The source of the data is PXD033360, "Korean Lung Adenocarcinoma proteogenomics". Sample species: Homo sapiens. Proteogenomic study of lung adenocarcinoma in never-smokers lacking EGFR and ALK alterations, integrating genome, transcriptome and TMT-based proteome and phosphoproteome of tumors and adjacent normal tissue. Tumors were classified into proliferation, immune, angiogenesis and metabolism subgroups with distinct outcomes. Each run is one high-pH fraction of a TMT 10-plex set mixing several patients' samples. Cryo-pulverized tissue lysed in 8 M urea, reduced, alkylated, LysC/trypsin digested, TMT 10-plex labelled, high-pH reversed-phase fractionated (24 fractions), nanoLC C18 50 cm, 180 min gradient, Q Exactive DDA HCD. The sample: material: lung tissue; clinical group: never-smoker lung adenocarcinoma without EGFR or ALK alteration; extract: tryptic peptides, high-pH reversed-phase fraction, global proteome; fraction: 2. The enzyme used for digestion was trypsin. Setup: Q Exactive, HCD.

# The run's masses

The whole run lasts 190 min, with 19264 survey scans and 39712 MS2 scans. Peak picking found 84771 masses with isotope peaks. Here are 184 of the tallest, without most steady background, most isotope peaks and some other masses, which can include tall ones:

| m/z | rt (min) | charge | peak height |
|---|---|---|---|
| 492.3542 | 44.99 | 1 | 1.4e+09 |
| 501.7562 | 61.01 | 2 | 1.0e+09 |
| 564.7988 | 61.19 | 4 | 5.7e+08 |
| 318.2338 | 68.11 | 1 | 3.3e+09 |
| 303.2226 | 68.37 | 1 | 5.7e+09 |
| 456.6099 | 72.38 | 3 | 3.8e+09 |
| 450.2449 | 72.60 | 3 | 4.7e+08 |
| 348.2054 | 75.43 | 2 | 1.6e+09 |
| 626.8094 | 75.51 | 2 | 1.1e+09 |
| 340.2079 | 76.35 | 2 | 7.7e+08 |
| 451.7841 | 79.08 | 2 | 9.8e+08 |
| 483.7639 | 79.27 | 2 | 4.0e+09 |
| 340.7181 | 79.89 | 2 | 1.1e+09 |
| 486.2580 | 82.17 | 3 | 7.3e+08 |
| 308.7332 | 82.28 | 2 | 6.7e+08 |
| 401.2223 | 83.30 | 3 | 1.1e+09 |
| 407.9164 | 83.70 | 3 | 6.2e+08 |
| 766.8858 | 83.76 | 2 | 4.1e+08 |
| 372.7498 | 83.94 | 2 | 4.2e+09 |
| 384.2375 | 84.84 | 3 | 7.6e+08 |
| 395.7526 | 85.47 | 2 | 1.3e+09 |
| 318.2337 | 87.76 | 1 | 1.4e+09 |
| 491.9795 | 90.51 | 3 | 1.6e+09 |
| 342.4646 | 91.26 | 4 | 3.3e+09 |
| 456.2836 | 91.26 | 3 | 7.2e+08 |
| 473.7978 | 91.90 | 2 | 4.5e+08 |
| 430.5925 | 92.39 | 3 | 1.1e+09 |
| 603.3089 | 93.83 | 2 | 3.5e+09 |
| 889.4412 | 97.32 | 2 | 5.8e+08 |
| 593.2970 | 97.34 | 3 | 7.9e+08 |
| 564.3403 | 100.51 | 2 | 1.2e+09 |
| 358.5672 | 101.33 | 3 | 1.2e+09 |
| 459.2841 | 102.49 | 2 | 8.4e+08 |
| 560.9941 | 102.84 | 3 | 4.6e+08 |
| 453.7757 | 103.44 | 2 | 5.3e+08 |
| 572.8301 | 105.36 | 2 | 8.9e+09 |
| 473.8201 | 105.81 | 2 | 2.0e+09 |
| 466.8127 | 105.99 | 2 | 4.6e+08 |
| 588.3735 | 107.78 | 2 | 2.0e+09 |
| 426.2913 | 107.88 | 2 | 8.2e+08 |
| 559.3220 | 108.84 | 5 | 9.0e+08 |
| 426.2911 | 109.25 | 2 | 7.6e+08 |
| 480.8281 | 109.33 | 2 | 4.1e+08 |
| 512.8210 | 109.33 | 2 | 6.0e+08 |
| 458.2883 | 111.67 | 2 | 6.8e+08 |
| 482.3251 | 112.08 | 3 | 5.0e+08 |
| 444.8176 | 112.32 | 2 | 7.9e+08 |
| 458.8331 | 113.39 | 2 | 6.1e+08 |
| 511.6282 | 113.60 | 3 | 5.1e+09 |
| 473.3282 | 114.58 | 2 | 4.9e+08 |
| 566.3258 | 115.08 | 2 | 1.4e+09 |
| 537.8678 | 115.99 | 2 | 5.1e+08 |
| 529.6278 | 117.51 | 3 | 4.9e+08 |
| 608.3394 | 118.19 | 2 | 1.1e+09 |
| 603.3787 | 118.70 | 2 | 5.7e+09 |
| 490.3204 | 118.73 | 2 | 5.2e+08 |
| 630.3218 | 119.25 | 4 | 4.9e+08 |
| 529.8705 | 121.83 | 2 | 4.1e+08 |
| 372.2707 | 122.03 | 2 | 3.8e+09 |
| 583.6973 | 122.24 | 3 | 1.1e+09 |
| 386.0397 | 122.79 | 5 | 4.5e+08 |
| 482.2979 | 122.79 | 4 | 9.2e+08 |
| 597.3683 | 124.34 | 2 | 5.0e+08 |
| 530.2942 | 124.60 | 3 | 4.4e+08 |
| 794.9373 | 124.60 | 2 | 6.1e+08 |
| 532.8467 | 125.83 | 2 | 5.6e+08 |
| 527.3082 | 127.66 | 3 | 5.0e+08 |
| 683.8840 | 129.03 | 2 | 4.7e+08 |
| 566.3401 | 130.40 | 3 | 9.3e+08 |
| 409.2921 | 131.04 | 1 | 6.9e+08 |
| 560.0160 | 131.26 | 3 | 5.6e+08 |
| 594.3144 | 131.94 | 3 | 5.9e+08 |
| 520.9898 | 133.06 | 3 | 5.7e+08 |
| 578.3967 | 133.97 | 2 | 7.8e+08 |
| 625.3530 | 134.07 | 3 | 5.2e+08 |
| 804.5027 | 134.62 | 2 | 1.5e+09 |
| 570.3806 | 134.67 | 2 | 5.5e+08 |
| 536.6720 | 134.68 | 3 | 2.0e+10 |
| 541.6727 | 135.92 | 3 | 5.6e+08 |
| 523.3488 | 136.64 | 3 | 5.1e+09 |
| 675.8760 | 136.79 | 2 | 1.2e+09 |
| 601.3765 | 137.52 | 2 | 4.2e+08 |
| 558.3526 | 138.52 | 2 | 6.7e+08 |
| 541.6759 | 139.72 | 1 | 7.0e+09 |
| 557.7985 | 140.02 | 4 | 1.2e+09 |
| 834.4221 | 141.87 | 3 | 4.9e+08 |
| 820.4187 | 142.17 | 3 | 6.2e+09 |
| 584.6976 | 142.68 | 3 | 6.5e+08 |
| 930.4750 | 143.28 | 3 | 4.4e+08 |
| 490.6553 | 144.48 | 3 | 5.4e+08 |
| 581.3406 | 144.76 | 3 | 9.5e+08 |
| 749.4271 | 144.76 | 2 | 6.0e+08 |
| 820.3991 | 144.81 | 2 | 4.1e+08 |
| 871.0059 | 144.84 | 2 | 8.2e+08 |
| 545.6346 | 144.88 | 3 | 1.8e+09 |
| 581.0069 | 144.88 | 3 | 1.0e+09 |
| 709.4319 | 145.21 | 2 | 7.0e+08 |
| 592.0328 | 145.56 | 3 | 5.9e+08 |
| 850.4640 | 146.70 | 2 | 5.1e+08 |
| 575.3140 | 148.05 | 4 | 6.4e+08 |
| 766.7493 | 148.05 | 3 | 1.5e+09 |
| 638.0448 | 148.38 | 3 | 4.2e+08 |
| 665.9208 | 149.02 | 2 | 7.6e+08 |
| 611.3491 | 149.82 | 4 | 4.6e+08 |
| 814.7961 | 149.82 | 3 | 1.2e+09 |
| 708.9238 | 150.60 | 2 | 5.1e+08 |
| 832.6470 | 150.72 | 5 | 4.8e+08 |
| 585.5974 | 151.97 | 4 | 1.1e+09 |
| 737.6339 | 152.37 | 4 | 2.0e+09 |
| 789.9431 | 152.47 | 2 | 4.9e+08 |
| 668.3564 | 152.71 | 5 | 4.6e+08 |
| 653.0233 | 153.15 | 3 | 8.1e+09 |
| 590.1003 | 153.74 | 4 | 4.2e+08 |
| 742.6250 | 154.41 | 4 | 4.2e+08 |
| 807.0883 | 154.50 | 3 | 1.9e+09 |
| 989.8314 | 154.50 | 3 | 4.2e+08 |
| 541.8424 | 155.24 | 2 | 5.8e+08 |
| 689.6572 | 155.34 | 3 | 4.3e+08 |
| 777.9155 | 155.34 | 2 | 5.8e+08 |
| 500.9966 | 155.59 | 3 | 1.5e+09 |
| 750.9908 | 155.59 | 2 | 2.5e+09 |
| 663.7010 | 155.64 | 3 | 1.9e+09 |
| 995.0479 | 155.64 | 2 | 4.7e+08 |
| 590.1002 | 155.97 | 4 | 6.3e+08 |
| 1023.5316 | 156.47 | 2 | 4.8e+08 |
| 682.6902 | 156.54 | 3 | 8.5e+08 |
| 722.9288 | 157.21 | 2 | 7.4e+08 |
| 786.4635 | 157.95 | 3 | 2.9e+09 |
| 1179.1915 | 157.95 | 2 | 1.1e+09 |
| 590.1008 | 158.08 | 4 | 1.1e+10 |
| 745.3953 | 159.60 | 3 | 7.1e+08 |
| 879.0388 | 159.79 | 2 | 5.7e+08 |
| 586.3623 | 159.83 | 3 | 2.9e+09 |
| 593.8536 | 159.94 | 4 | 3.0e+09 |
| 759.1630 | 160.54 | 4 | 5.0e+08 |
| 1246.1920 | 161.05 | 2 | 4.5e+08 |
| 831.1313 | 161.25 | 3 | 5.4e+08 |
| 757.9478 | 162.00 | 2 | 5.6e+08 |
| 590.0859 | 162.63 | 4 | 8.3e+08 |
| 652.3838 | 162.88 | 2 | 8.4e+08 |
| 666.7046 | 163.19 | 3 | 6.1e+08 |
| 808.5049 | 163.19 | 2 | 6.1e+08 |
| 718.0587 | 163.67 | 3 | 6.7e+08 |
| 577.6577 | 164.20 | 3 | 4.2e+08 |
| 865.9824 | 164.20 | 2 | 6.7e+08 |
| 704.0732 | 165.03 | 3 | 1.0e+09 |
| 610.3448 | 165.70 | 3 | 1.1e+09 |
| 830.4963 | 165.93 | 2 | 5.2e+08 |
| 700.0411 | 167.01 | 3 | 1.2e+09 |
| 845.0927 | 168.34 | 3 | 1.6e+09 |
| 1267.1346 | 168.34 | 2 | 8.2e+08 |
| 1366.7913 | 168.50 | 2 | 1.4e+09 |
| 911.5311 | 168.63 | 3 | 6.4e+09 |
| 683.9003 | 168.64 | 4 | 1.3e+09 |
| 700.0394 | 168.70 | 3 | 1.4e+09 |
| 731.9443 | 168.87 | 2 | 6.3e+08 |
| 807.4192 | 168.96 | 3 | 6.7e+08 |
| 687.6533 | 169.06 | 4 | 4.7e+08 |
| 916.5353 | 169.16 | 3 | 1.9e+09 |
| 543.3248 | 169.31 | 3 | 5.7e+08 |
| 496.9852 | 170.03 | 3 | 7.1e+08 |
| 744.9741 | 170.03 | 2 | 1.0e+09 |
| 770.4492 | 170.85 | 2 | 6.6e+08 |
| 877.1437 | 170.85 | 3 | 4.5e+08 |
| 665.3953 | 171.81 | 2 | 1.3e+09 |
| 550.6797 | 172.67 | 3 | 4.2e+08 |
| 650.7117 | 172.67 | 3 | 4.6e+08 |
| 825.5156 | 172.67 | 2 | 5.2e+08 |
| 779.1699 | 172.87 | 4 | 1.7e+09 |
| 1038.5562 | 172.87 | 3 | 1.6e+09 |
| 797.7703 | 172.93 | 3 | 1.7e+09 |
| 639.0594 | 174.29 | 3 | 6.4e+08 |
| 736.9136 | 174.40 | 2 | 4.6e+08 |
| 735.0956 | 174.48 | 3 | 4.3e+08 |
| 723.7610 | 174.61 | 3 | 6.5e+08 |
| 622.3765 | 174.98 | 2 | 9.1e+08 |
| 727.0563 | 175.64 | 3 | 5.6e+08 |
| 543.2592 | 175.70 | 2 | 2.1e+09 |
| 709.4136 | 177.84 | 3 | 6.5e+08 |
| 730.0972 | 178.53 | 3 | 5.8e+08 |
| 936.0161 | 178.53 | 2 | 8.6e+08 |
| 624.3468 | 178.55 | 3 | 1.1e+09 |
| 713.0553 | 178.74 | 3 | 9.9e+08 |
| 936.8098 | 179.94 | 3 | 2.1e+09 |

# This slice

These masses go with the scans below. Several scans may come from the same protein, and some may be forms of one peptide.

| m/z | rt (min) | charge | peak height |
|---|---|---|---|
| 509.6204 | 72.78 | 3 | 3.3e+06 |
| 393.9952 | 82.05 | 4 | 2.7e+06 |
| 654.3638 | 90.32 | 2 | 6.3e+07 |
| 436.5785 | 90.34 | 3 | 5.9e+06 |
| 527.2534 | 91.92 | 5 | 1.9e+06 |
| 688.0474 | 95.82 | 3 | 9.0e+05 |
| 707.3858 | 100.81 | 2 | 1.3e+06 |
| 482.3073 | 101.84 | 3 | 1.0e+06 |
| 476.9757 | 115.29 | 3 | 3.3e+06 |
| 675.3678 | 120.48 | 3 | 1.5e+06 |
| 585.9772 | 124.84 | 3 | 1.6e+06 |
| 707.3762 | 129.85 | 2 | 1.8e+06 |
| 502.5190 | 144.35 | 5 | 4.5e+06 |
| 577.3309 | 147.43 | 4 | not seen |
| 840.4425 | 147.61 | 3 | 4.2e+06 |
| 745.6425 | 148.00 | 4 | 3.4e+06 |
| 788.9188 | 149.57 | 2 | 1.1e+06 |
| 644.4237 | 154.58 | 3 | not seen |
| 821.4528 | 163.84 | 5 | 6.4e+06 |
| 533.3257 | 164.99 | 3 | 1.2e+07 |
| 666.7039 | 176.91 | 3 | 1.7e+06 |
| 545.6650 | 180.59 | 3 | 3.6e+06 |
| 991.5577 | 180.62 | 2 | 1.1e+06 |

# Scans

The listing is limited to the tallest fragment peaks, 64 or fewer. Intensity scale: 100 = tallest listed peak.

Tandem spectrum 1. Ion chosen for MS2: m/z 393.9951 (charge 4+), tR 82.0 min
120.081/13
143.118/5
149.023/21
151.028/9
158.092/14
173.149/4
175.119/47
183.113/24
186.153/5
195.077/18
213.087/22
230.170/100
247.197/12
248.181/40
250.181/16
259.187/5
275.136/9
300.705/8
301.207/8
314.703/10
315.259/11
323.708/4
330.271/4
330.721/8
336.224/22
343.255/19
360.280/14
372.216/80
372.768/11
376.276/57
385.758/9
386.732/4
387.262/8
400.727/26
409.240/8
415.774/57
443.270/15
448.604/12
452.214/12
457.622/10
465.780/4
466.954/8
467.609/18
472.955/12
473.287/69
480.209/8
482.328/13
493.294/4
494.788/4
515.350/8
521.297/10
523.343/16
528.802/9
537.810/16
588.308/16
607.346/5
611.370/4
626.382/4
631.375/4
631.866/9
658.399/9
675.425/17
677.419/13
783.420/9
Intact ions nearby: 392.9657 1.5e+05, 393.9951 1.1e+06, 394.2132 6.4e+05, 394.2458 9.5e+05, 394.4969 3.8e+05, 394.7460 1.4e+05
Call: [+229.1629]-LREDGIQK[+229.1629]R (confidence 0.99)
Protein: AH receptor-interacting protein (AIP, O00170)
Assigned peaks: y1-NH3 at 158.092, y1 at 175.119, tag ion at 230.170, b2^2+ at 250.181, b3^2+ at 314.703, a1 at 315.259, y3^2+ at 330.721, b1 at 343.255, b4^2+ at 372.216, y4^2+ at 387.262, b5^2+ at 400.727, y5^2+ at 415.774, b8^3+ at 466.954, y6^2+ at 473.287, b2-NH3 at 482.328, y2-NH3 at 515.350, b7^2+ at 521.297, y7-H2O^2+ at 528.802, y7^2+ at 537.810, y8-NH3^2+ at 607.346, b3-NH3 at 611.370, b5-NH3 at 783.420

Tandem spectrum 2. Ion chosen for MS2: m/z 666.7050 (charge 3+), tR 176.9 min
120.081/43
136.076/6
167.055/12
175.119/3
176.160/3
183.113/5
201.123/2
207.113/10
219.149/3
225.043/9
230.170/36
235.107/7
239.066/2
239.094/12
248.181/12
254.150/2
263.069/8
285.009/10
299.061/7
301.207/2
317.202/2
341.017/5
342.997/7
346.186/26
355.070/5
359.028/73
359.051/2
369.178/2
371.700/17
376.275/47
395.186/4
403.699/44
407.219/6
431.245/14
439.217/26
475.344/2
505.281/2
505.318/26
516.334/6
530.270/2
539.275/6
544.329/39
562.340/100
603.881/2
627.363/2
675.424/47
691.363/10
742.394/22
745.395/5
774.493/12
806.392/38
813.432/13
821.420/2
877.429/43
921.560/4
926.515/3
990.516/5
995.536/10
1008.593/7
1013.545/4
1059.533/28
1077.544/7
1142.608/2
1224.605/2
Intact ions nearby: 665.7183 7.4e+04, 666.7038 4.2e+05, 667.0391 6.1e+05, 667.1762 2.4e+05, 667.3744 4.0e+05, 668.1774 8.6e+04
Call: [+229.1629]-SNLM[+15.9949]DAISFVLGEK[+229.1629] (confidence 0.99)
Protein: Structural maintenance of chromosomes protein 1A (SMC1A, Q14683)
Assigned peaks: imm(F) at 120.081, int(IS-H2O) at 183.113, int(IS) at 201.123, int(SF-CO) at 207.113, tag ion at 230.170, int(SF) at 235.107, int(M[+15.9949]D) at 263.069, b1 at 317.202, y1 at 376.275, b2 at 431.245, y2 at 505.318, a3 at 516.334, b3 at 544.329, y3 at 562.340, b4-CH4SO at 627.363, y4 at 675.424, b4 at 691.363, b5-CH4SO at 742.394, y5 at 774.493, b5 at 806.392, b6-CH4SO at 813.432, b6 at 877.429, y6 at 921.560, b7-CH4SO at 926.515, b7 at 990.516, y7 at 1008.593, b8-CH4SO at 1013.545, b8-H2O at 1059.533, b8 at 1077.544, b9 at 1224.605

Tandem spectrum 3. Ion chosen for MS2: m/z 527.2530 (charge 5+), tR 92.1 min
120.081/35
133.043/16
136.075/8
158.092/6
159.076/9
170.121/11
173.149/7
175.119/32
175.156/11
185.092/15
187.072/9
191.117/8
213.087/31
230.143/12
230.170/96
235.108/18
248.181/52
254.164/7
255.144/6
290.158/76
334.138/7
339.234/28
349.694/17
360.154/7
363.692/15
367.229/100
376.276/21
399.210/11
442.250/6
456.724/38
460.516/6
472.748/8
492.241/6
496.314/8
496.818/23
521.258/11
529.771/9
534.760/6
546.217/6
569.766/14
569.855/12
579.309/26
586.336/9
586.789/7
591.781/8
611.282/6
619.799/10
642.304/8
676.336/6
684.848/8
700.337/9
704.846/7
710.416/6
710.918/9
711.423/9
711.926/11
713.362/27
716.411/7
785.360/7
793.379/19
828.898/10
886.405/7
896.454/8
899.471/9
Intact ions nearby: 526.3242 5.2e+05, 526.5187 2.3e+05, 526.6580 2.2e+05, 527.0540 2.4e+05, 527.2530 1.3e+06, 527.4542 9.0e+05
Call: [+229.1629]-HPDFADAC[+57.0215]GLM[+15.9949]NNNIEEQRR (confidence 0.90)
Protein: Dynamin-1-like protein (DNM1L, O00429)
Assigned peaks: imm(F) at 120.081, imm(C(cam)) at 133.043, y1-NH3 at 158.092, int(AD-CO) at 159.076, y1 at 175.119, int(PD-CO) at 185.092, int(AD) at 187.072, int(PD) at 213.087, y3^2+ at 230.143, tag ion at 230.170, b3^2+ at 290.158, int(DFA) at 334.138, a1 at 339.234, int(PDF) at 360.154, b4^2+ at 363.692, b1 at 367.229, b5^2+ at 399.210, y3-NH3 at 442.250, b6^2+ at 456.724, y7^2+ at 472.748, b7^2+ at 492.241, y8-NH3^2+ at 521.258, y8^2+ at 529.771, int(PDFAD) at 546.217, b3 at 579.309, y9^2+ at 586.789, y5-NH3 at 700.337

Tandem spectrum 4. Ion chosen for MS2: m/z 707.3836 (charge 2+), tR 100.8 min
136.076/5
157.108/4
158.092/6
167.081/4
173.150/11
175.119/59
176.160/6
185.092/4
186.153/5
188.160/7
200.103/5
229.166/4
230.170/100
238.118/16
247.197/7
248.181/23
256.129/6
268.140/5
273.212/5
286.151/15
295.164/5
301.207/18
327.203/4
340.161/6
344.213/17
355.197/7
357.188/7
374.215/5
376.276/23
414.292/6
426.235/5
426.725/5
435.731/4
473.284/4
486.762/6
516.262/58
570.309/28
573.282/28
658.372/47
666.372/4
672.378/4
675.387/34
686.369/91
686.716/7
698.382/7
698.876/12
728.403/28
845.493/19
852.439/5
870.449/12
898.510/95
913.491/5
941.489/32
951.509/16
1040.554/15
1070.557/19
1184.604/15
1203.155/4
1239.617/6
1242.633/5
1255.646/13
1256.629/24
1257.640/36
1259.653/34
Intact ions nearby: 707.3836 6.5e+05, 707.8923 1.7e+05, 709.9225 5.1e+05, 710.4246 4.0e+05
Call: [+229.1629]-NGDGLPSAVAQR (confidence 0.99)
Protein: Nucleoporin NUP188 (NUP188, Q5SRE5)
Assigned peaks: y1-H2O at 157.108, y1-NH3 at 158.092, int(PS-H2O) at 167.081, y1 at 175.119, int(PS) at 185.092, int(AQ) at 200.103, tag ion at 230.170, int(PSA-H2O) at 238.118, int(PSA) at 256.129, y2-NH3 at 286.151, b1 at 344.213, int(GLPS) at 355.197, y3-NH3 at 357.188, y3 at 374.215, int(PSAVA) at 426.235, y4 at 473.284, b3 at 516.262, b4 at 573.282, a5 at 658.372, b5 at 686.369, precursor-H2O^2+ at 698.382, precursor-NH3^2+ at 698.876, y7 at 728.403, b7-H2O at 852.439, b7 at 870.449, y9 at 898.510, a8 at 913.491, b8 at 941.489, b9 at 1040.554, y11 at 1070.557

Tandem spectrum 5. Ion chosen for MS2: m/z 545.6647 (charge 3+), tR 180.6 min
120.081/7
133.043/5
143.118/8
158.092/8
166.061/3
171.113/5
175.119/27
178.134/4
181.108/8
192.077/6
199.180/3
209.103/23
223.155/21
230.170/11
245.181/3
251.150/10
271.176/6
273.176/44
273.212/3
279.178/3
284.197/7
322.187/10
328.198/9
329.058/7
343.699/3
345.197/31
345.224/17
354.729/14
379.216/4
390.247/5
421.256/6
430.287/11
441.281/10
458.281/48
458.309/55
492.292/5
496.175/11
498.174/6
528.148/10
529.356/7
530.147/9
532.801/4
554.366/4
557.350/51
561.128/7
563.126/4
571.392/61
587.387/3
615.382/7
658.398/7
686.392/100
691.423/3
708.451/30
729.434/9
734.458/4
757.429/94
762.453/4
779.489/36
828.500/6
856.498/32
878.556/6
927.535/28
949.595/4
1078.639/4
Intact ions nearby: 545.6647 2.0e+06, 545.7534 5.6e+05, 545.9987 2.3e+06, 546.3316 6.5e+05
Call: [+229.1629]-DLVEAVAHILGIR (confidence 0.99)
Protein: Fatty acid synthase (FASN, P49327)
Assigned peaks: int(AV-CO) at 143.118, y1-NH3 at 158.092, int(AV) at 171.113, y1 at 175.119, int(AH-CO) at 181.108, int(AH) at 209.103, int(HI-CO) at 223.155, tag ion at 230.170, int(HI) at 251.150, y2-NH3 at 271.176, int(ILG) at 284.197, int(AHI) at 322.187, y3-NH3 at 328.198, b1 at 345.197, y3 at 345.224, y6^2+ at 354.729, y7^2+ at 390.247, int(VAHI) at 421.256, a2 at 430.287, y4-NH3 at 441.281, b2 at 458.281, y4 at 458.309, a3 at 529.356, b8^2+ at 532.801, y5-NH3 at 554.366, b3 at 557.350, y5 at 571.392, a4 at 658.398, b4 at 686.392, y6-NH3 at 691.423, y6 at 708.451, a5 at 729.434, b5 at 757.429, y7 at 779.489, a6 at 828.500, b6 at 856.498, y8 at 878.556, b7 at 927.535, y9 at 949.595, y10 at 1078.639

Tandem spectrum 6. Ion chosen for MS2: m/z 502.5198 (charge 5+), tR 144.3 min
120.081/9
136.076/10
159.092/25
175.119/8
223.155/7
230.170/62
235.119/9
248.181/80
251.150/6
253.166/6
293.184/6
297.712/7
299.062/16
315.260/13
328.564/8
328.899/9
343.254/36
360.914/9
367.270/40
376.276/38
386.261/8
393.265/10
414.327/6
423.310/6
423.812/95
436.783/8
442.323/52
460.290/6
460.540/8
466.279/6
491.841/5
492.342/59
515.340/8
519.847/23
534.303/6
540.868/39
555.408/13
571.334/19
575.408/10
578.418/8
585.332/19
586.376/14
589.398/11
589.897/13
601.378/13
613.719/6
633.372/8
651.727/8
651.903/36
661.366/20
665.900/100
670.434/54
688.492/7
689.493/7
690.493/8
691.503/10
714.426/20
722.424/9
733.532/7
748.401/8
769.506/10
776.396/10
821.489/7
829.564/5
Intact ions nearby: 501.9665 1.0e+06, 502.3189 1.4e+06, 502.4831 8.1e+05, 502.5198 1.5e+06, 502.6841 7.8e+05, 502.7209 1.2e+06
Call: [+229.1629]-LVIDVIRYEPPHIK[+229.1629]K[+229.1629] isolated at M+1 (confidence 0.99)
Protein: Structural maintenance of chromosomes protein 1A (SMC1A, Q14683)
Assigned peaks: imm(Y) at 136.076, int(HI-CO) at 223.155, tag ion at 230.170, int(PH) at 235.119, int(HI) at 251.150, a1 at 315.260, y4^3+ at 328.564, y4^3+ 13C at 328.899, b1 at 343.254, y5^3+ at 360.914, y2^2+ at 367.270, y1 at 376.276, y6^3+ at 393.265, a2 at 414.327, y3^2+ at 423.812, b2 at 442.323, y4^2+ at 492.342, b7^2+ at 519.847, y5^2+ at 540.868, b3 at 555.408, y6^2+ at 589.398, y6^2+ 13C at 589.897, b8^2+ at 601.378, y12^3+ at 651.727, b9^2+ at 665.900, b4 at 670.434, b10^2+ at 714.426, y2 at 733.532, b5 at 769.506

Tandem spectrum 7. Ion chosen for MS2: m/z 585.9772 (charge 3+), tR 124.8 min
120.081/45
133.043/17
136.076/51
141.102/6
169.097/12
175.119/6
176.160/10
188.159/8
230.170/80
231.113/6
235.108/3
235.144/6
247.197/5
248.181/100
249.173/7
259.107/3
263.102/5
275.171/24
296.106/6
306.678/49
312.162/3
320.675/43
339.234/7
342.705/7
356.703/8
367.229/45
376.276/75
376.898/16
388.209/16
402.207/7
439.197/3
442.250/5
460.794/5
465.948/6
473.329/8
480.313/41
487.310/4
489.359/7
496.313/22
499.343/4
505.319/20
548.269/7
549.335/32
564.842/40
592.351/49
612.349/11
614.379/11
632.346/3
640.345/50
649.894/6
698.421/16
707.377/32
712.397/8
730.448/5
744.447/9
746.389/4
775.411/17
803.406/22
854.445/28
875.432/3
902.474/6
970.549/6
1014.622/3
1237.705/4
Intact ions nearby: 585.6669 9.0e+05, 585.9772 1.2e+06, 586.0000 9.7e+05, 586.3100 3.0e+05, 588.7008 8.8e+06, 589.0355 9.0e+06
Call: [+229.1629]-HLC[+57.0215]YVFDSEK[+229.1629] (confidence 0.99)
Protein: PTB domain-containing engulfment adapter protein 1 (GULP1, Q9UBP9)
Assigned peaks: imm(F) at 120.081, imm(C(cam)) at 133.043, imm(Y) at 136.076, tag ion at 230.170, int(FD-CO) at 235.108, int(FD) at 263.102, b3^2+ at 320.675, a1 at 339.234, b1 at 367.229, y1 at 376.276, b4^2+ at 402.207, b2 at 480.313, y2-H2O at 487.310, y2 at 505.319, y3 at 592.351, a3 at 612.349, b3 at 640.345, y4 at 707.377, a4 at 775.411, b4 at 803.406, y5 at 854.445, b5 at 902.474

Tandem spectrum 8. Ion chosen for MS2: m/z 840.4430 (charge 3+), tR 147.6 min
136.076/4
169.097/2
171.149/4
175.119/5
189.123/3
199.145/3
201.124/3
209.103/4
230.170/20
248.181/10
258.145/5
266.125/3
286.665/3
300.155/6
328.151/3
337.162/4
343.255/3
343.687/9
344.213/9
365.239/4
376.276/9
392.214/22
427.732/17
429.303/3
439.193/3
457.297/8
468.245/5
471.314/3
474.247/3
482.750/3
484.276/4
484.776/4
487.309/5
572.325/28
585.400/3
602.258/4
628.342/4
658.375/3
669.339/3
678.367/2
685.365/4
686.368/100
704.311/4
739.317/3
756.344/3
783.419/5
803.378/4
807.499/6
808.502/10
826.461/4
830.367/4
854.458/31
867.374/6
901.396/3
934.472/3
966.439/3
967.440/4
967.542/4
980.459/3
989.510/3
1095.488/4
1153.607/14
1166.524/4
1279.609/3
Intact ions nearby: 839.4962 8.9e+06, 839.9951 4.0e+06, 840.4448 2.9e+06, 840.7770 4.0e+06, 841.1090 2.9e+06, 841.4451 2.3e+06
Call: [+229.1629]-NIDNPALADIYTEHAHQVVVA (confidence 0.99)
Protein: WD repeat-containing protein 1 (WDR1, O75083)
Assigned peaks: imm(Y) at 136.076, int(PA) at 169.097, int(VV-CO) at 171.149, y2 at 189.123, int(VV) at 199.145, int(HA) at 209.103, tag ion at 230.170, int(HQ) at 266.125, int(LAD) at 300.155, int(AHQ) at 337.162, b1 at 344.213, a2 at 429.303, int(TEHA) at 439.193, b2 at 457.297, int(PALAD) at 468.245, b3 at 572.325, a4 at 658.375, b4-NH3 at 669.339, b4 at 686.368, b5 at 783.419, a6 at 826.461, b6 at 854.458, b15^2+ at 934.472, b7 at 967.542, y9 at 989.510, b9 at 1153.607

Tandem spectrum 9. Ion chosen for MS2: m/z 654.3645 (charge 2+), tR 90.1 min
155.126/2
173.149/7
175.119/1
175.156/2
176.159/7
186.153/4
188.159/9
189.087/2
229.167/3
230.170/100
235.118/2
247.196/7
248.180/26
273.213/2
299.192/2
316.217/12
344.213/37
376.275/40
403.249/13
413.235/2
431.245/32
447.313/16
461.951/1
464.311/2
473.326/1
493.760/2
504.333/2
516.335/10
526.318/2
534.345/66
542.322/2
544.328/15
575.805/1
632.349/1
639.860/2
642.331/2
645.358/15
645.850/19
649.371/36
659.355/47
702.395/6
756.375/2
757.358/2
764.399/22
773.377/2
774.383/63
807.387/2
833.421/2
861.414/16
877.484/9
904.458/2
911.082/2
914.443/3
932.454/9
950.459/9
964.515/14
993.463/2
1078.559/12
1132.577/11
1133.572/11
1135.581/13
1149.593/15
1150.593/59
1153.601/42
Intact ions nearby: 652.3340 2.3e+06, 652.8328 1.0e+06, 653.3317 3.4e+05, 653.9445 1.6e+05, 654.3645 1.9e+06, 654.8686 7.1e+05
Call: [+229.1629]-NSLDDSAK[+229.1629] (confidence 0.99)
Protein: Signal peptidase complex subunit 2 (SPCS2, Q15005)
Assigned peaks: tag ion at 230.170, a1 at 316.217, b1 at 344.213, y1 at 376.275, a2 at 403.249, b2-H2O at 413.235, b2 at 431.245, y2 at 447.313, a3 at 516.335, b3-H2O at 526.318, y3 at 534.345, b3 at 544.328, y4-NH3 at 632.349, b4-NH3 at 642.331, precursor-H2O^2+ at 645.358, precursor-NH3^2+ at 645.850, y4 at 649.371, b4 at 659.355, b5-H2O at 756.375, b5-NH3 at 757.358, y5 at 764.399, b5 at 774.383, a6 at 833.421, b6 at 861.414, y6 at 877.484, a7 at 904.458, b7-H2O at 914.443, b7 at 932.454, y7 at 964.515

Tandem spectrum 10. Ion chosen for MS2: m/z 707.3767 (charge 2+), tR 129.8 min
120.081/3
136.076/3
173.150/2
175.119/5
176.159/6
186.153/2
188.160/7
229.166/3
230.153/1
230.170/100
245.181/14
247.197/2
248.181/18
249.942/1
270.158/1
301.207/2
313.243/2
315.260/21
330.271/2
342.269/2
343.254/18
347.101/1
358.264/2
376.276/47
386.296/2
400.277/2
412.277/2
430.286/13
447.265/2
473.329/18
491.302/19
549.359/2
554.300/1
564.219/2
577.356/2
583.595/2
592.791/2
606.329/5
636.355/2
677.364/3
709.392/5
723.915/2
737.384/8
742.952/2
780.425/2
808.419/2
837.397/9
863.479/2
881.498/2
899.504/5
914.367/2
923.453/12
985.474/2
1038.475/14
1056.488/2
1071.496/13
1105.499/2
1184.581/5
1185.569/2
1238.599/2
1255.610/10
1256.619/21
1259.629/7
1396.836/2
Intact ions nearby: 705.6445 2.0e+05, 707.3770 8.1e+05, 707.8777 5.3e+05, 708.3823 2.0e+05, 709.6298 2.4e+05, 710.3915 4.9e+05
Call: [+229.1629]-ISFC[+57.0215]ADDK[+229.1629] (confidence 0.99)
Protein: PTB domain-containing engulfment adapter protein 1 (GULP1, Q9UBP9)
Assigned peaks: imm(F) at 120.081, tag ion at 230.170, a1 at 315.260, b1 at 343.254, int(C[+57.0215]AD) at 347.101, y1-H2O at 358.264, y1 at 376.276, b2-H2O at 412.277, b2 at 430.286, y2 at 491.302, a3 at 549.359, b3 at 577.356, y3 at 606.329, y4 at 677.364, a4 at 709.392, b4 at 737.384, a5 at 780.425, b5 at 808.419, y5 at 837.397, b6 at 923.453, b7 at 1038.475, y7 at 1071.496

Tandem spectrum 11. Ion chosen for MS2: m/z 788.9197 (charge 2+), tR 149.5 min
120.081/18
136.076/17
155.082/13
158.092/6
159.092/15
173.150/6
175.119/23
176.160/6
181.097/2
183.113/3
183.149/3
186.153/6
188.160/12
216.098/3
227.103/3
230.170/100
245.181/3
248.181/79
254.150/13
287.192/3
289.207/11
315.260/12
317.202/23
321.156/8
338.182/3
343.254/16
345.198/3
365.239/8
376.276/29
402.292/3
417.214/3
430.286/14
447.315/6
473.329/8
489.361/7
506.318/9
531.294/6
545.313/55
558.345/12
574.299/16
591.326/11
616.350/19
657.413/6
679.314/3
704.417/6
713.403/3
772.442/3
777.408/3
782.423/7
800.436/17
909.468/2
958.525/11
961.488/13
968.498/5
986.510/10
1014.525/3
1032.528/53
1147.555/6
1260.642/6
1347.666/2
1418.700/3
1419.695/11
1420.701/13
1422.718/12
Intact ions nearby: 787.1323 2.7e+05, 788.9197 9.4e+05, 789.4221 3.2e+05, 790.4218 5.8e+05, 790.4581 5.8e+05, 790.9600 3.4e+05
Call: [+229.1629]-SLDAPSWPGVYR (confidence 0.99)
Protein: Nucleoporin NUP188 (NUP188, Q5SRE5)
Assigned peaks: imm(Y) at 136.076, int(PG) at 155.082, y1-NH3 at 158.092, imm(W) at 159.092, y1 at 175.119, tag ion at 230.170, int(PGV) at 254.150, a1 at 289.207, b1 at 317.202, y2-NH3 at 321.156, y2 at 338.182, a2 at 402.292, int(PGVY) at 417.214, b2 at 430.286, b3 at 545.313, y5-NH3 at 574.299, y5 at 591.326, b4 at 616.350, b5 at 713.403, a6 at 772.442, y6 at 777.408, b6-H2O at 782.423, b6 at 800.436, a7 at 958.525, y8 at 961.488, b7-H2O at 968.498, b7 at 986.510, y9-H2O at 1014.525, y9 at 1032.528, y10 at 1147.555, y11 at 1260.642

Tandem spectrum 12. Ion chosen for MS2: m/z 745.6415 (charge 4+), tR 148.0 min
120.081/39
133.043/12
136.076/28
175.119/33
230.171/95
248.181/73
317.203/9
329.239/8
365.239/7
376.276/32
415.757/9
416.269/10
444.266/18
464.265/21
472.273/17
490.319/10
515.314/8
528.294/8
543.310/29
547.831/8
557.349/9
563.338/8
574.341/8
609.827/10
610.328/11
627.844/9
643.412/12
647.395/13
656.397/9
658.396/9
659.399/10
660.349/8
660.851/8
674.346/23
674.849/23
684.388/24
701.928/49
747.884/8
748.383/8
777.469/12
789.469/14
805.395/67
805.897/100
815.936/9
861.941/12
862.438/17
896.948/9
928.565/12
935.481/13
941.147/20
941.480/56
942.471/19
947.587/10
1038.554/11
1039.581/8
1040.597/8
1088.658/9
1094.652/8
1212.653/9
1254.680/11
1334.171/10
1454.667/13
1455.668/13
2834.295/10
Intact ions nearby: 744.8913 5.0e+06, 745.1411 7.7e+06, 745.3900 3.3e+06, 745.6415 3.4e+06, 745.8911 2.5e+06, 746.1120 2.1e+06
Call: [+229.1629]-GGQALRDAGYEFDIC[+57.0215]FTSVQK[+229.1629]R isolated at M+3 (confidence 0.99)
Protein: Phosphoglycerate mutase 1 (PGAM1, P18669)
Assigned peaks: imm(F) at 120.081, imm(C(cam)) at 133.043, imm(Y) at 136.076, y1 at 175.119, tag ion at 230.171, b7^2+ at 464.265, b3 at 472.273, a4 at 515.314, b9^2+ at 528.294, b4 at 543.310, y7^2+ at 547.831, b10^2+ at 609.827, b10^2+ 13C at 610.328, y8^2+ at 627.844, y3-NH3 at 643.412, b5 at 656.397, b11^2+ at 674.346, b11^2+ 13C at 674.849, y9^2+ at 684.388, b12^2+ at 747.884, b12^2+ 13C at 748.383, b13^2+ at 805.395, b13^2+ 13C at 805.897, b14^2+ at 861.941, b14^2+ 13C at 862.438, y6 at 947.587, b9-NH3 at 1038.554, y7 at 1094.652, y8 at 1254.680

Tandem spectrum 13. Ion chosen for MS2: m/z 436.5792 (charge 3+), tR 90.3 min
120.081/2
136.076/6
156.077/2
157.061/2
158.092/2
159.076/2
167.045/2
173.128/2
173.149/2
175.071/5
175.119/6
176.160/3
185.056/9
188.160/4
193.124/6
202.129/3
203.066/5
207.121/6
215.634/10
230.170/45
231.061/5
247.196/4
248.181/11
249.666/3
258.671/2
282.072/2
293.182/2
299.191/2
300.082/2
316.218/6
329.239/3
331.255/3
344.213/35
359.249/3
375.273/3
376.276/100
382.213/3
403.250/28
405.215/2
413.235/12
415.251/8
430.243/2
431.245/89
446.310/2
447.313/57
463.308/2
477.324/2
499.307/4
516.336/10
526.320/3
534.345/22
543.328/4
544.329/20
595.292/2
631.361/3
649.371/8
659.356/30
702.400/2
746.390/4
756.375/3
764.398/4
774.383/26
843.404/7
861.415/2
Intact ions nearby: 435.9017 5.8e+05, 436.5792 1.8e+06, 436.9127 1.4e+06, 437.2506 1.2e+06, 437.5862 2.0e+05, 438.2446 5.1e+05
Same neutral mass as scan 9, in a different charge state and at about the same time. The peaks in common include scan 9's b4, b5, b6, y1, y2, y3, y4 and y5.
Call: [+229.1629]-NSLDDSAK[+229.1629] (confidence 0.99)
Protein: Signal peptidase complex subunit 2 (SPCS2, Q15005)
Assigned peaks: int(SA) at 159.076, int(DS-CO) at 175.071, int(DS-H2O) at 185.056, int(DS) at 203.066, tag ion at 230.170, int(DD) at 231.061, y3-H2O^2+ at 258.671, a1 at 316.218, b1 at 344.213, y1-NH3 at 359.249, y1 at 376.276, a2 at 403.250, b2-H2O at 413.235, y6-H2O^2+ at 430.243, b2 at 431.245, y2 at 447.313, a3 at 516.336, b3-H2O at 526.320, y3 at 534.345, b3 at 544.329, y4-H2O at 631.361, y4 at 649.371, b4 at 659.356, y5-H2O at 746.390, b5-H2O at 756.375, y5 at 764.398, b5 at 774.383, b6-H2O at 843.404, b6 at 861.415

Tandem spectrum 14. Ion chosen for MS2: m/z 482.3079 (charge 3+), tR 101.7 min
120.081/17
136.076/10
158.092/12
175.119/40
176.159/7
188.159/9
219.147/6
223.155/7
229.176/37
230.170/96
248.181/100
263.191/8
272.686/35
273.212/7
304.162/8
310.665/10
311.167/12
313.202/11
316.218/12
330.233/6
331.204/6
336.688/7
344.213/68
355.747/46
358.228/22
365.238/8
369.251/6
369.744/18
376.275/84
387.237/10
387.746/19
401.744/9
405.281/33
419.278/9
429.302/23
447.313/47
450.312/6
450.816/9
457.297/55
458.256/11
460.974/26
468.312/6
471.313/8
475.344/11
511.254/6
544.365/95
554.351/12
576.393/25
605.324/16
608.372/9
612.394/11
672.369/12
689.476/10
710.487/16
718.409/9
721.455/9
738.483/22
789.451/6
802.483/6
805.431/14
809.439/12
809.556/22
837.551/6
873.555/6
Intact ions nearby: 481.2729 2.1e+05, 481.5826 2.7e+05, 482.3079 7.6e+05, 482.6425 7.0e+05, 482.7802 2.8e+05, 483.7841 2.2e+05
Call: [+229.1629]-RVM[+15.9949]GLVPAK[+229.1629] (confidence 0.95)
Protein: Fatty acid synthase (FASN, P49327)
Assigned peaks: tag ion at 230.170, y3^2+ at 272.686, b4-NH3^2+ at 336.688, y1 at 376.275, b5^2+ at 401.744, y2-H2O at 429.302, y2 at 447.313, precursor-CH4SO^3+ at 460.974, b2-NH3 at 468.312, y3 at 544.365, b4-NH3 at 672.369, b5-CH4SO at 738.483, b5 at 802.483, b6-CH4SO at 837.551

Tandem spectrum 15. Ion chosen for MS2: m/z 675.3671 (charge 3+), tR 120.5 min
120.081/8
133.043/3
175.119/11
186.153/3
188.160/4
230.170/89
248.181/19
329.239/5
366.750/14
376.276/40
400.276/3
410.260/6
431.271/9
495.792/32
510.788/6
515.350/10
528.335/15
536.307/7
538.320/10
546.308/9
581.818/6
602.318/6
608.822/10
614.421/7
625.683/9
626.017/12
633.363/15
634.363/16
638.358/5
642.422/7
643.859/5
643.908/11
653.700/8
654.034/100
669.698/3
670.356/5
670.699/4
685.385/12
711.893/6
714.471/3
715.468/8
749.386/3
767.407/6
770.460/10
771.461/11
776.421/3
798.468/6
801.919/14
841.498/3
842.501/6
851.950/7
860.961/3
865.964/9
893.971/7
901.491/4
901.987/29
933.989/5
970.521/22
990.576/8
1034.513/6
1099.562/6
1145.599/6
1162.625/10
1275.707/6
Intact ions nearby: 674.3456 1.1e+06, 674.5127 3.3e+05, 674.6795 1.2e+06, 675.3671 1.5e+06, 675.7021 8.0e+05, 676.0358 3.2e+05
Call: [+229.1629]-PM[+15.9949]QFLGDEETVRK[+229.1629] (confidence 0.85) or [+229.1629]-P[+15.9949]MQFLGDEETVRK[+229.1629] (confidence 0.10)
Protein: Phosphoglycerate mutase 1 (PGAM1, P18669) (or a close relative)
Assigned peaks (first sequence): imm(F) at 120.081, tag ion at 230.170, y4^2+ at 366.750, y1 at 376.276, b2-CH4SO at 410.260, y5^2+ at 431.271, y6^2+ at 495.792, y2-NH3 at 515.350, b3-CH4SO at 538.320, y8^2+ at 581.818, b3 at 602.318, y3-NH3 at 614.421, y9^2+ at 638.358, precursor-CH4SO^3+ at 654.034, precursor-NH3^3+ at 669.698, b4-CH4SO at 685.385, y10^2+ at 711.893, y4-NH3 at 715.468, b4 at 749.386, y11-NH3^2+ at 767.407, b5-CH4SO at 798.468, b7-CH4SO at 970.521, y6 at 990.576, b7 at 1034.513, b8-CH4SO at 1099.562, y8-NH3 at 1145.599, y8 at 1162.625, y9 at 1275.707

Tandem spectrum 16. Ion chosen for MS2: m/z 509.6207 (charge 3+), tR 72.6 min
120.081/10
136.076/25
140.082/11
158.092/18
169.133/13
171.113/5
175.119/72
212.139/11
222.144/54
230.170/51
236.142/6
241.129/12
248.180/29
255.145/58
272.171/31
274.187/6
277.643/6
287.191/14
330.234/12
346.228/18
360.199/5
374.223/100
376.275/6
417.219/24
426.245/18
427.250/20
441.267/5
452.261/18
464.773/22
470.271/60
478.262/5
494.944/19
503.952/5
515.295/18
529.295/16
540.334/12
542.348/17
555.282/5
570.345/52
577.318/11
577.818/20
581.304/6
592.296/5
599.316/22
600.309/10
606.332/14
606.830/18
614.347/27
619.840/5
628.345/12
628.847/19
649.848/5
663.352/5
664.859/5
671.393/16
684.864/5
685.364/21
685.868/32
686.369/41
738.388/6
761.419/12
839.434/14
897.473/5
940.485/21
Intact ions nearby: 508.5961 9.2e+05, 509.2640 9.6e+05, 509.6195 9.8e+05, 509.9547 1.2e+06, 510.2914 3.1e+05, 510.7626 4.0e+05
Call: [+229.1629]-GSPVTTREPTPR (confidence 0.99)
Protein: Nuclear receptor corepressor 2 (NCOR2, Q9Y618)
Assigned peaks: y1-NH3 at 158.092, y1 at 175.119, tag ion at 230.170, y2-NH3 at 255.145, y2 at 272.171, b1 at 287.191, a2 at 346.228, b2 at 374.223, y4-H2O at 452.261, b7^2+ at 464.773, y4 at 470.271, b8^2+ at 529.295, a4 at 542.348, b4 at 570.345, y10^2+ at 577.318, b9^2+ at 577.818, y5-H2O at 581.304, y5 at 599.316, b10^2+ at 628.345, b5 at 671.393, y6-NH3 at 738.388, y7-NH3 at 839.434, y8-NH3 at 940.485

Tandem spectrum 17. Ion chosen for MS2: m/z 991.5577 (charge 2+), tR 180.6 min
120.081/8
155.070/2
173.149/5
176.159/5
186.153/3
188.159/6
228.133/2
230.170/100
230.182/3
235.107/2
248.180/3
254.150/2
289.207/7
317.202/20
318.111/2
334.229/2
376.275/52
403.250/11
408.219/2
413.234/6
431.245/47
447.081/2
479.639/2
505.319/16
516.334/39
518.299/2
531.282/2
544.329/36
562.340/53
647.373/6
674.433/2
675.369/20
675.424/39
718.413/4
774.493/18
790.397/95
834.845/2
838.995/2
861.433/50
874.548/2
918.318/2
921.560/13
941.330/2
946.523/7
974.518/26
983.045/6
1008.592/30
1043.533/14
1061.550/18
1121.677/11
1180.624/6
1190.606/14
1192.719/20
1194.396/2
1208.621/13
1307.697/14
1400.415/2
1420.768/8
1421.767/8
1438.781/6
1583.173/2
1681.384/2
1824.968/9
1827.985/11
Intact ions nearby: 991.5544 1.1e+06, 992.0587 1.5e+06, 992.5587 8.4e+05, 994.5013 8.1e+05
Compared with scan 2, this peptide measures about 15.99 Da lighter. Recurring here: that scan's b3, y1, y2, y3, y4, y5, y6 and y7. Moved by the same mass: scan 2's b4 to 675.369, b5 to 790.397, b6 to 861.433, b7 to 974.518, b8 to 1061.550.
Call: [+229.1629]-SNLMDAISFVLGEK[+229.1629] (confidence 0.99)
Protein: Structural maintenance of chromosomes protein 1A (SMC1A, Q14683)
Assigned peaks: imm(F) at 120.081, int(NL) at 228.133, tag ion at 230.170, int(SF) at 235.107, a1 at 289.207, b1 at 317.202, int(MDA) at 318.111, y1 at 376.275, a2 at 403.250, b2-H2O at 413.234, b2 at 431.245, y2 at 505.319, a3 at 516.334, b3 at 544.329, y3 at 562.340, a4 at 647.373, b4 at 675.369, y4 at 675.424, y5 at 774.493, b5 at 790.397, b6 at 861.433, y6 at 921.560, a7 at 946.523, b7 at 974.518, precursor-NH3^2+ at 983.045, y7 at 1008.592, b8-H2O at 1043.533, b8 at 1061.550, y8 at 1121.677, a9 at 1180.624, b9-H2O at 1190.606, y9 at 1192.719, b9 at 1208.621, b10 at 1307.697, b11 at 1420.768, y11-NH3 at 1421.767, y11 at 1438.781

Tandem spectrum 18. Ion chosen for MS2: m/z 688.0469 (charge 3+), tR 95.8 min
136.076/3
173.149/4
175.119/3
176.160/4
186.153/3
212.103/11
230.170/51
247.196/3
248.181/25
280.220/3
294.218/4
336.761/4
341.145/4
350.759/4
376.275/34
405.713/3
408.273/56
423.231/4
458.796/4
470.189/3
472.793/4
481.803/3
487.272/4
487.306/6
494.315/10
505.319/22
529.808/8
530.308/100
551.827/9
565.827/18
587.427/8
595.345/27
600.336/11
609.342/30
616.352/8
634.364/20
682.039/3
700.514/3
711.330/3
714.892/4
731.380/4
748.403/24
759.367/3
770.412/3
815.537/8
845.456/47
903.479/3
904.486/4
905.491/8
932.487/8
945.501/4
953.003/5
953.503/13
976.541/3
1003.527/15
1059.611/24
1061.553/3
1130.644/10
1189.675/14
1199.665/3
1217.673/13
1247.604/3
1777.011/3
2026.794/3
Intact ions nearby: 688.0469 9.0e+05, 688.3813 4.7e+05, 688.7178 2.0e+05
Call: [+229.1629]-K[+229.1629]LDEDASPNEEK[+229.1629] (confidence 0.99)
Protein: Kinesin light chain 2 (KLC2, Q9H0B6)
Assigned peaks: int(PN) at 212.103, tag ion at 230.170, b1^2+ at 294.218, int(PNE) at 341.145, b2^2+ at 350.759, y1 at 376.275, b3^2+ at 408.273, y5^2+ at 423.231, int(PNEE) at 470.189, b4^2+ at 472.793, y2-H2O at 487.306, y2 at 505.319, b5^2+ at 530.308, b6^2+ at 565.827, b1 at 587.427, b7-H2O^2+ at 600.336, b7^2+ at 609.342, y3-H2O at 616.352, y3 at 634.364, precursor-H2O^3+ at 682.039, b2 at 700.514, b9^2+ at 714.892, y4-NH3 at 731.380, y4 at 748.403, b10-H2O^2+ at 770.412, b3 at 815.537, y5 at 845.456, y6 at 932.487, y7 at 1003.527, b5 at 1059.611, b6 at 1130.644, a7 at 1189.675, b7-H2O at 1199.665, b7 at 1217.673, y9 at 1247.604

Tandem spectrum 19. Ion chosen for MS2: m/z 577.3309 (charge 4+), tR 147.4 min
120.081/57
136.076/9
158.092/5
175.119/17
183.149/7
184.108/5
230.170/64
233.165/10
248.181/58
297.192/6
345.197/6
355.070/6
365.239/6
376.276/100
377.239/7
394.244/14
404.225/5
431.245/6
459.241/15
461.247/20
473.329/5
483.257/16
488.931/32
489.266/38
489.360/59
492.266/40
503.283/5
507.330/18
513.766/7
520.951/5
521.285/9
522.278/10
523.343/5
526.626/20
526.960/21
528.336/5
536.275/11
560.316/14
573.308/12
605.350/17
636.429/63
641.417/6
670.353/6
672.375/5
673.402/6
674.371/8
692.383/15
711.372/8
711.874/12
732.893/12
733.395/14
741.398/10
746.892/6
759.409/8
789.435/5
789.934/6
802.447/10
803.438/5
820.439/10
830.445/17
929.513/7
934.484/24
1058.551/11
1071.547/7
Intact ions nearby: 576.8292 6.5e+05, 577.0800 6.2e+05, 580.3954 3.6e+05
Call: [+229.1629]-FDLSQNHPLGM[+15.9949]AIFLK[+229.1629] isolated at M+1 (confidence 0.80) or [+229.1629]-FDLSQNHP[+15.9949]LGMAIFLK[+229.1629] isolated at M+1 (confidence 0.10)
Protein: Fatty acid synthase (FASN, P49327)
Assigned peaks (first sequence): imm(F) at 120.081, tag ion at 230.170, y1 at 376.276, b1 at 377.239, y2 at 489.360, b2 at 492.266, b7^2+ at 536.275, b3 at 605.350, y3 at 636.429, b4-H2O at 674.371, b4 at 692.383, b5 at 820.439, b6 at 934.484, b7 at 1071.547

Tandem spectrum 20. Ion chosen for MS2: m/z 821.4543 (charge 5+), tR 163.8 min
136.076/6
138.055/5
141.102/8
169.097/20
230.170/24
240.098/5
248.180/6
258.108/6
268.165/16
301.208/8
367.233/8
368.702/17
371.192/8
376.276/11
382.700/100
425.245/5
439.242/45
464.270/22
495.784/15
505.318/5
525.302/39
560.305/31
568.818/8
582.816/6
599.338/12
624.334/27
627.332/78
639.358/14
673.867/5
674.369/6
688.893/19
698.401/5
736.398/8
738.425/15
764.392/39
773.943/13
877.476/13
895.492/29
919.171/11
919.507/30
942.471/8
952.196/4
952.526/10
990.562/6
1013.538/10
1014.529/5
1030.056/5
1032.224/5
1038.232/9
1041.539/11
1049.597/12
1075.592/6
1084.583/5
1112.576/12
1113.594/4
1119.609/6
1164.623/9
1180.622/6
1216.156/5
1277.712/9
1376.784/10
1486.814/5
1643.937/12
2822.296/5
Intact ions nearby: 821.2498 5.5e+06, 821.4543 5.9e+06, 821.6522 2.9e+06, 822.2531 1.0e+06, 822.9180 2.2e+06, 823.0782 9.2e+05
Call: [+229.1629]-AYYHLLEQVAPK[+229.1629]GDEEGVPAVVIDMSGLREK[+229.1629] isolated at M+2 (confidence 0.99)
Protein: Plastin-2 (LCP1, P13796)
Assigned peaks: imm(Y) at 136.076, int(AP-CO) at 141.102, int(AP) at 169.097, tag ion at 230.170, int(EQ-H2O) at 240.098, int(EQ) at 258.108, int(VAP) at 268.165, b1 at 301.208, int(VPAV) at 367.233, int(LEQ) at 371.192, y1 at 376.276, b4^2+ at 382.700, b5^2+ at 439.242, b2 at 464.270, b6^2+ at 495.784, y2 at 505.318, y7^2+ at 525.302, b7^2+ at 560.305, y8^2+ at 582.816, a3 at 599.338, b8^2+ at 624.334, b3 at 627.332, y9^2+ at 639.358, b9^2+ at 673.867, b9^2+ 13C at 674.369, y10^2+ at 688.893, a4 at 736.398, y11^2+ at 738.425, b4 at 764.392, y12^2+ at 773.943, b5 at 877.476, y21^3+ at 895.492, y22^3+ at 919.171, y22^3+ 13C at 919.507, y23^3+ at 952.196, y23^3+ 13C at 952.526, b6 at 990.562, y7 at 1049.597, y26^3+ at 1075.592, b7 at 1119.609, y8 at 1164.623, y9 at 1277.712, y10 at 1376.784, y13 at 1643.937

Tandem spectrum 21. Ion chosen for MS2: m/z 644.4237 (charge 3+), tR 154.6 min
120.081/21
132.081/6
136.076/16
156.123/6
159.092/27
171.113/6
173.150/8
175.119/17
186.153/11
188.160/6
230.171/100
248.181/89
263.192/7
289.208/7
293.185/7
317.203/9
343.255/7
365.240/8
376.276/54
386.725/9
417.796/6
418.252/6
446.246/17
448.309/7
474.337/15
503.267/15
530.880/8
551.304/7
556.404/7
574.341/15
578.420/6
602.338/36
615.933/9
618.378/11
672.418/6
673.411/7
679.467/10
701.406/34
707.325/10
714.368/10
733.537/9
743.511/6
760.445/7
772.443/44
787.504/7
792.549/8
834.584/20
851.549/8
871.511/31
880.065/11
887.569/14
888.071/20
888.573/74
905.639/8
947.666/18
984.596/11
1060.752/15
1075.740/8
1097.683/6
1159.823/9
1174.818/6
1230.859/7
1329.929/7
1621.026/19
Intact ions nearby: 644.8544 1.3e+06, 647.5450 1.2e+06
Call: [+229.1629]-SEGVVAVLLTK[+229.1629]K[+229.1629] (confidence 0.99)
Protein: Fatty acid synthase (FASN, P49327)
Assigned peaks: tag ion at 230.171, a1 at 289.208, b1 at 317.203, y1 at 376.276, y3^2+ at 417.796, a2 at 418.252, b2 at 446.246, y4^2+ at 474.337, b3 at 503.267, y5^2+ at 530.880, a4 at 574.341, b4 at 602.338, y7^2+ at 615.933, a5 at 673.411, b5 at 701.406, y2 at 733.537, y10^2+ at 743.511, b6 at 772.443, y3 at 834.584, b7 at 871.511, y4 at 947.666, b8 at 984.596, y5 at 1060.752, b9 at 1097.683, y6 at 1159.823, y7 at 1230.859, y8 at 1329.929

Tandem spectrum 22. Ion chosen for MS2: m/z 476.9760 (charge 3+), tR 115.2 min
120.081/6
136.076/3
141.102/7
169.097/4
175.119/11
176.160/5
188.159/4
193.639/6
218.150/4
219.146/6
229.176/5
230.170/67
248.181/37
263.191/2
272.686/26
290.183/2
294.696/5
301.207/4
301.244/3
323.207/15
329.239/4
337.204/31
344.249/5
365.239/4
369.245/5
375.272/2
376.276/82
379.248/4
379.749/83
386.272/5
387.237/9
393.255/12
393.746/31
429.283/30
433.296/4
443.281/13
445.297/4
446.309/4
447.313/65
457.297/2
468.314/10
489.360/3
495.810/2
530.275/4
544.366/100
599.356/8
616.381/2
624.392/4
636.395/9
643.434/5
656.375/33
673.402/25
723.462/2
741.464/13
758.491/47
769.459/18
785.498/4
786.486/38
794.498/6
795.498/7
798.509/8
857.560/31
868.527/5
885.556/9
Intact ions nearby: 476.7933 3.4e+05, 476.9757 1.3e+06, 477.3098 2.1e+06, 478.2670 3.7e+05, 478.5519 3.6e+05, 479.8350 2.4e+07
Relative to scan 14, this peptide measures about 16.00 Da lighter. The peaks in common include scan 14's y1, y2, y3 and y3^2+. Shifted by that mass, divided by the ion's charge: scan 14's b5 to 786.486, b5^2+ to 393.746.
Call: [+229.1629]-RVMGLVPAK[+229.1629] (confidence 0.99)
Protein: Fatty acid synthase (FASN, P49327)
Assigned peaks: int(PA-CO) at 141.102, int(PA) at 169.097, b1^2+ at 193.639, tag ion at 230.170, y3^2+ at 272.686, b4^2+ at 337.204, y1 at 376.276, b1 at 386.272, b5^2+ at 393.746, b6^2+ at 443.281, y2 at 447.313, b2-NH3 at 468.314, y3 at 544.366, b3-NH3 at 599.356, b3 at 616.381, y4 at 643.434, b4-NH3 at 656.375, b4 at 673.402, a5 at 758.491, b5-NH3 at 769.459, b5 at 786.486, a6 at 857.560, b6-NH3 at 868.527, b6 at 885.556

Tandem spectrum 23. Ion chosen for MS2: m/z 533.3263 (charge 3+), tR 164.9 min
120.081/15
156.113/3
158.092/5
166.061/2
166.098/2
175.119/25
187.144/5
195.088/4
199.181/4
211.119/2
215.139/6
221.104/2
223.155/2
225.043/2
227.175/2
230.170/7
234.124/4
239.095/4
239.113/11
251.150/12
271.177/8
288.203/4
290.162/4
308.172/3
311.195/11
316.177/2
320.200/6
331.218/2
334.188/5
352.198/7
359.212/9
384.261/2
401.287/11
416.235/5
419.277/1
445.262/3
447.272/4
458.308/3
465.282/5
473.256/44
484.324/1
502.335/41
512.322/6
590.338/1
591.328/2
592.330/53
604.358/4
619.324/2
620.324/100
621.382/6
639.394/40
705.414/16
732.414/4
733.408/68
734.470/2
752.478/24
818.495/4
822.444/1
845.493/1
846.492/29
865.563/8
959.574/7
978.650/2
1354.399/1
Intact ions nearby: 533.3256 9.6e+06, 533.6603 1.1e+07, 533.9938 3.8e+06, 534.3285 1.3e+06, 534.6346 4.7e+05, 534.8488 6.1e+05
Call: [+229.1629]-EGGFLLLHTLLR (confidence 0.99)
Protein: Fatty acid synthase (FASN, P49327)
Assigned peaks: imm(F) at 120.081, y1-NH3 at 158.092, y1 at 175.119, int(TL-CO) at 187.144, int(LL-CO) at 199.181, int(HT-CO) at 211.119, int(TL) at 215.139, int(HT-H2O) at 221.104, int(LH-CO) at 223.155, int(LL) at 227.175, tag ion at 230.170, int(HT) at 239.113, int(LH) at 251.150, y2-NH3 at 271.177, y2 at 288.203, y5-H2O^2+ at 311.195, y5^2+ at 320.200, a1 at 331.218, int(LHT-H2O) at 334.188, int(LHT) at 352.198, b1 at 359.212, y3-NH3 at 384.261, y3 at 401.287, b2 at 416.235, a3 at 445.262, int(LLHT) at 465.282, b3 at 473.256, y4-H2O at 484.324, y4 at 502.335, b9-H2O^2+ at 590.338, a4 at 592.330, b4 at 620.324, y5-H2O at 621.382, y5 at 639.394, a5 at 705.414, b5 at 733.408, y6-H2O at 734.470, y6 at 752.478, a6 at 818.495, b6 at 846.492, y7 at 865.563, b7 at 959.574, y8 at 978.650

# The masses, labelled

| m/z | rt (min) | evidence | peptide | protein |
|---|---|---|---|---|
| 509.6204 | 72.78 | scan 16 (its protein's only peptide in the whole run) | [+229.1629]-GSPVTTREPTPR | NCOR2 (rests on one peptide) |
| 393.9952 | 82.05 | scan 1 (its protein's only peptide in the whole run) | [+229.1629]-LREDGIQK[+229.1629]R | AIP (rests on one peptide) |
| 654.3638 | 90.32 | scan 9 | [+229.1629]-NSLDDSAK[+229.1629] | SPCS2 |
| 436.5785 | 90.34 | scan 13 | [+229.1629]-NSLDDSAK[+229.1629] | SPCS2 |
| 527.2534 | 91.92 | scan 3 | [+229.1629]-HPDFADAC[+57.0215]GLM[+15.9949]NNNIEEQRR | DNM1L |
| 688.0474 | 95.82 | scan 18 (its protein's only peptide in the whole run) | [+229.1629]-K[+229.1629]LDEDASPNEEK[+229.1629] | KLC2 (rests on one peptide) |
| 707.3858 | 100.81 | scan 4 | [+229.1629]-NGDGLPSAVAQR | NUP188 |
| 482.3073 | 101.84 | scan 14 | [+229.1629]-RVM[+15.9949]GLVPAK[+229.1629] | FASN |
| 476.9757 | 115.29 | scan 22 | [+229.1629]-RVMGLVPAK[+229.1629] | FASN |
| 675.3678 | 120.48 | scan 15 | [+229.1629]-PM[+15.9949]QFLGDEETVRK[+229.1629] (site uncertain) | PGAM1 (or a close relative) |
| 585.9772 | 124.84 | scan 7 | [+229.1629]-HLC[+57.0215]YVFDSEK[+229.1629] | GULP1 |
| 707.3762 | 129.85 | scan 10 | [+229.1629]-ISFC[+57.0215]ADDK[+229.1629] | GULP1 |
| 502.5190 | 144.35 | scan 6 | [+229.1629]-LVIDVIRYEPPHIK[+229.1629]K[+229.1629] isolated at M+1 | SMC1A |
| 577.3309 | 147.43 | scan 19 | [+229.1629]-FDLSQNHPLGM[+15.9949]AIFLK[+229.1629] isolated at M+1 (site uncertain) | FASN |
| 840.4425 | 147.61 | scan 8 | [+229.1629]-NIDNPALADIYTEHAHQVVVA | WDR1 |
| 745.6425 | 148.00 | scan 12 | [+229.1629]-GGQALRDAGYEFDIC[+57.0215]FTSVQK[+229.1629]R isolated at M+3 | PGAM1 |
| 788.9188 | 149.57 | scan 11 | [+229.1629]-SLDAPSWPGVYR | NUP188 |
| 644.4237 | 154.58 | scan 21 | [+229.1629]-SEGVVAVLLTK[+229.1629]K[+229.1629] | FASN |
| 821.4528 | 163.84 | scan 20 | [+229.1629]-AYYHLLEQVAPK[+229.1629]GDEEGVPAVVIDMSGLREK[+229.1629] isolated at M+2 | LCP1 |
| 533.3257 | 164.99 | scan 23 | [+229.1629]-EGGFLLLHTLLR | FASN |
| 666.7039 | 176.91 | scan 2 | [+229.1629]-SNLM[+15.9949]DAISFVLGEK[+229.1629] | SMC1A |
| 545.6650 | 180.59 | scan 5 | [+229.1629]-DLVEAVAHILGIR | FASN |
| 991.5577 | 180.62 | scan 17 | [+229.1629]-SNLMDAISFVLGEK[+229.1629] | SMC1A |

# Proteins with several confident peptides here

- Scans 2, 6 and 17: 2 peptides of Structural maintenance of chromosomes protein 1A (SMC1A, Q14683). These scans cover residues 39-52 and 593-607 of its 1233 residues.
- Scans 4 and 11: 2 peptides of Nucleoporin NUP188 (NUP188, Q5SRE5). These scans cover residues 1387-1398 and 1506-1517 of its 1749 residues.
- Scans 5, 14, 19, 21, 22 and 23: 5 peptides of Fatty acid synthase (FASN, P49327). These scans cover residues 225-236, 1338-1349, 1612-1620, 1772-1787 and 2126-2138 of its 2511 residues.
- Scans 7 and 10: 2 peptides of PTB domain-containing engulfment adapter protein 1 (GULP1, Q9UBP9). These scans cover residues 98-105 and 123-132 of its 304 residues.
- Scans 12 and 15: 2 peptides of Phosphoglycerate mutase 1 (PGAM1, P18669). These scans cover residues 41-62 and 229-241 of its 254 residues. 1 of the peptides could also come from a close relative.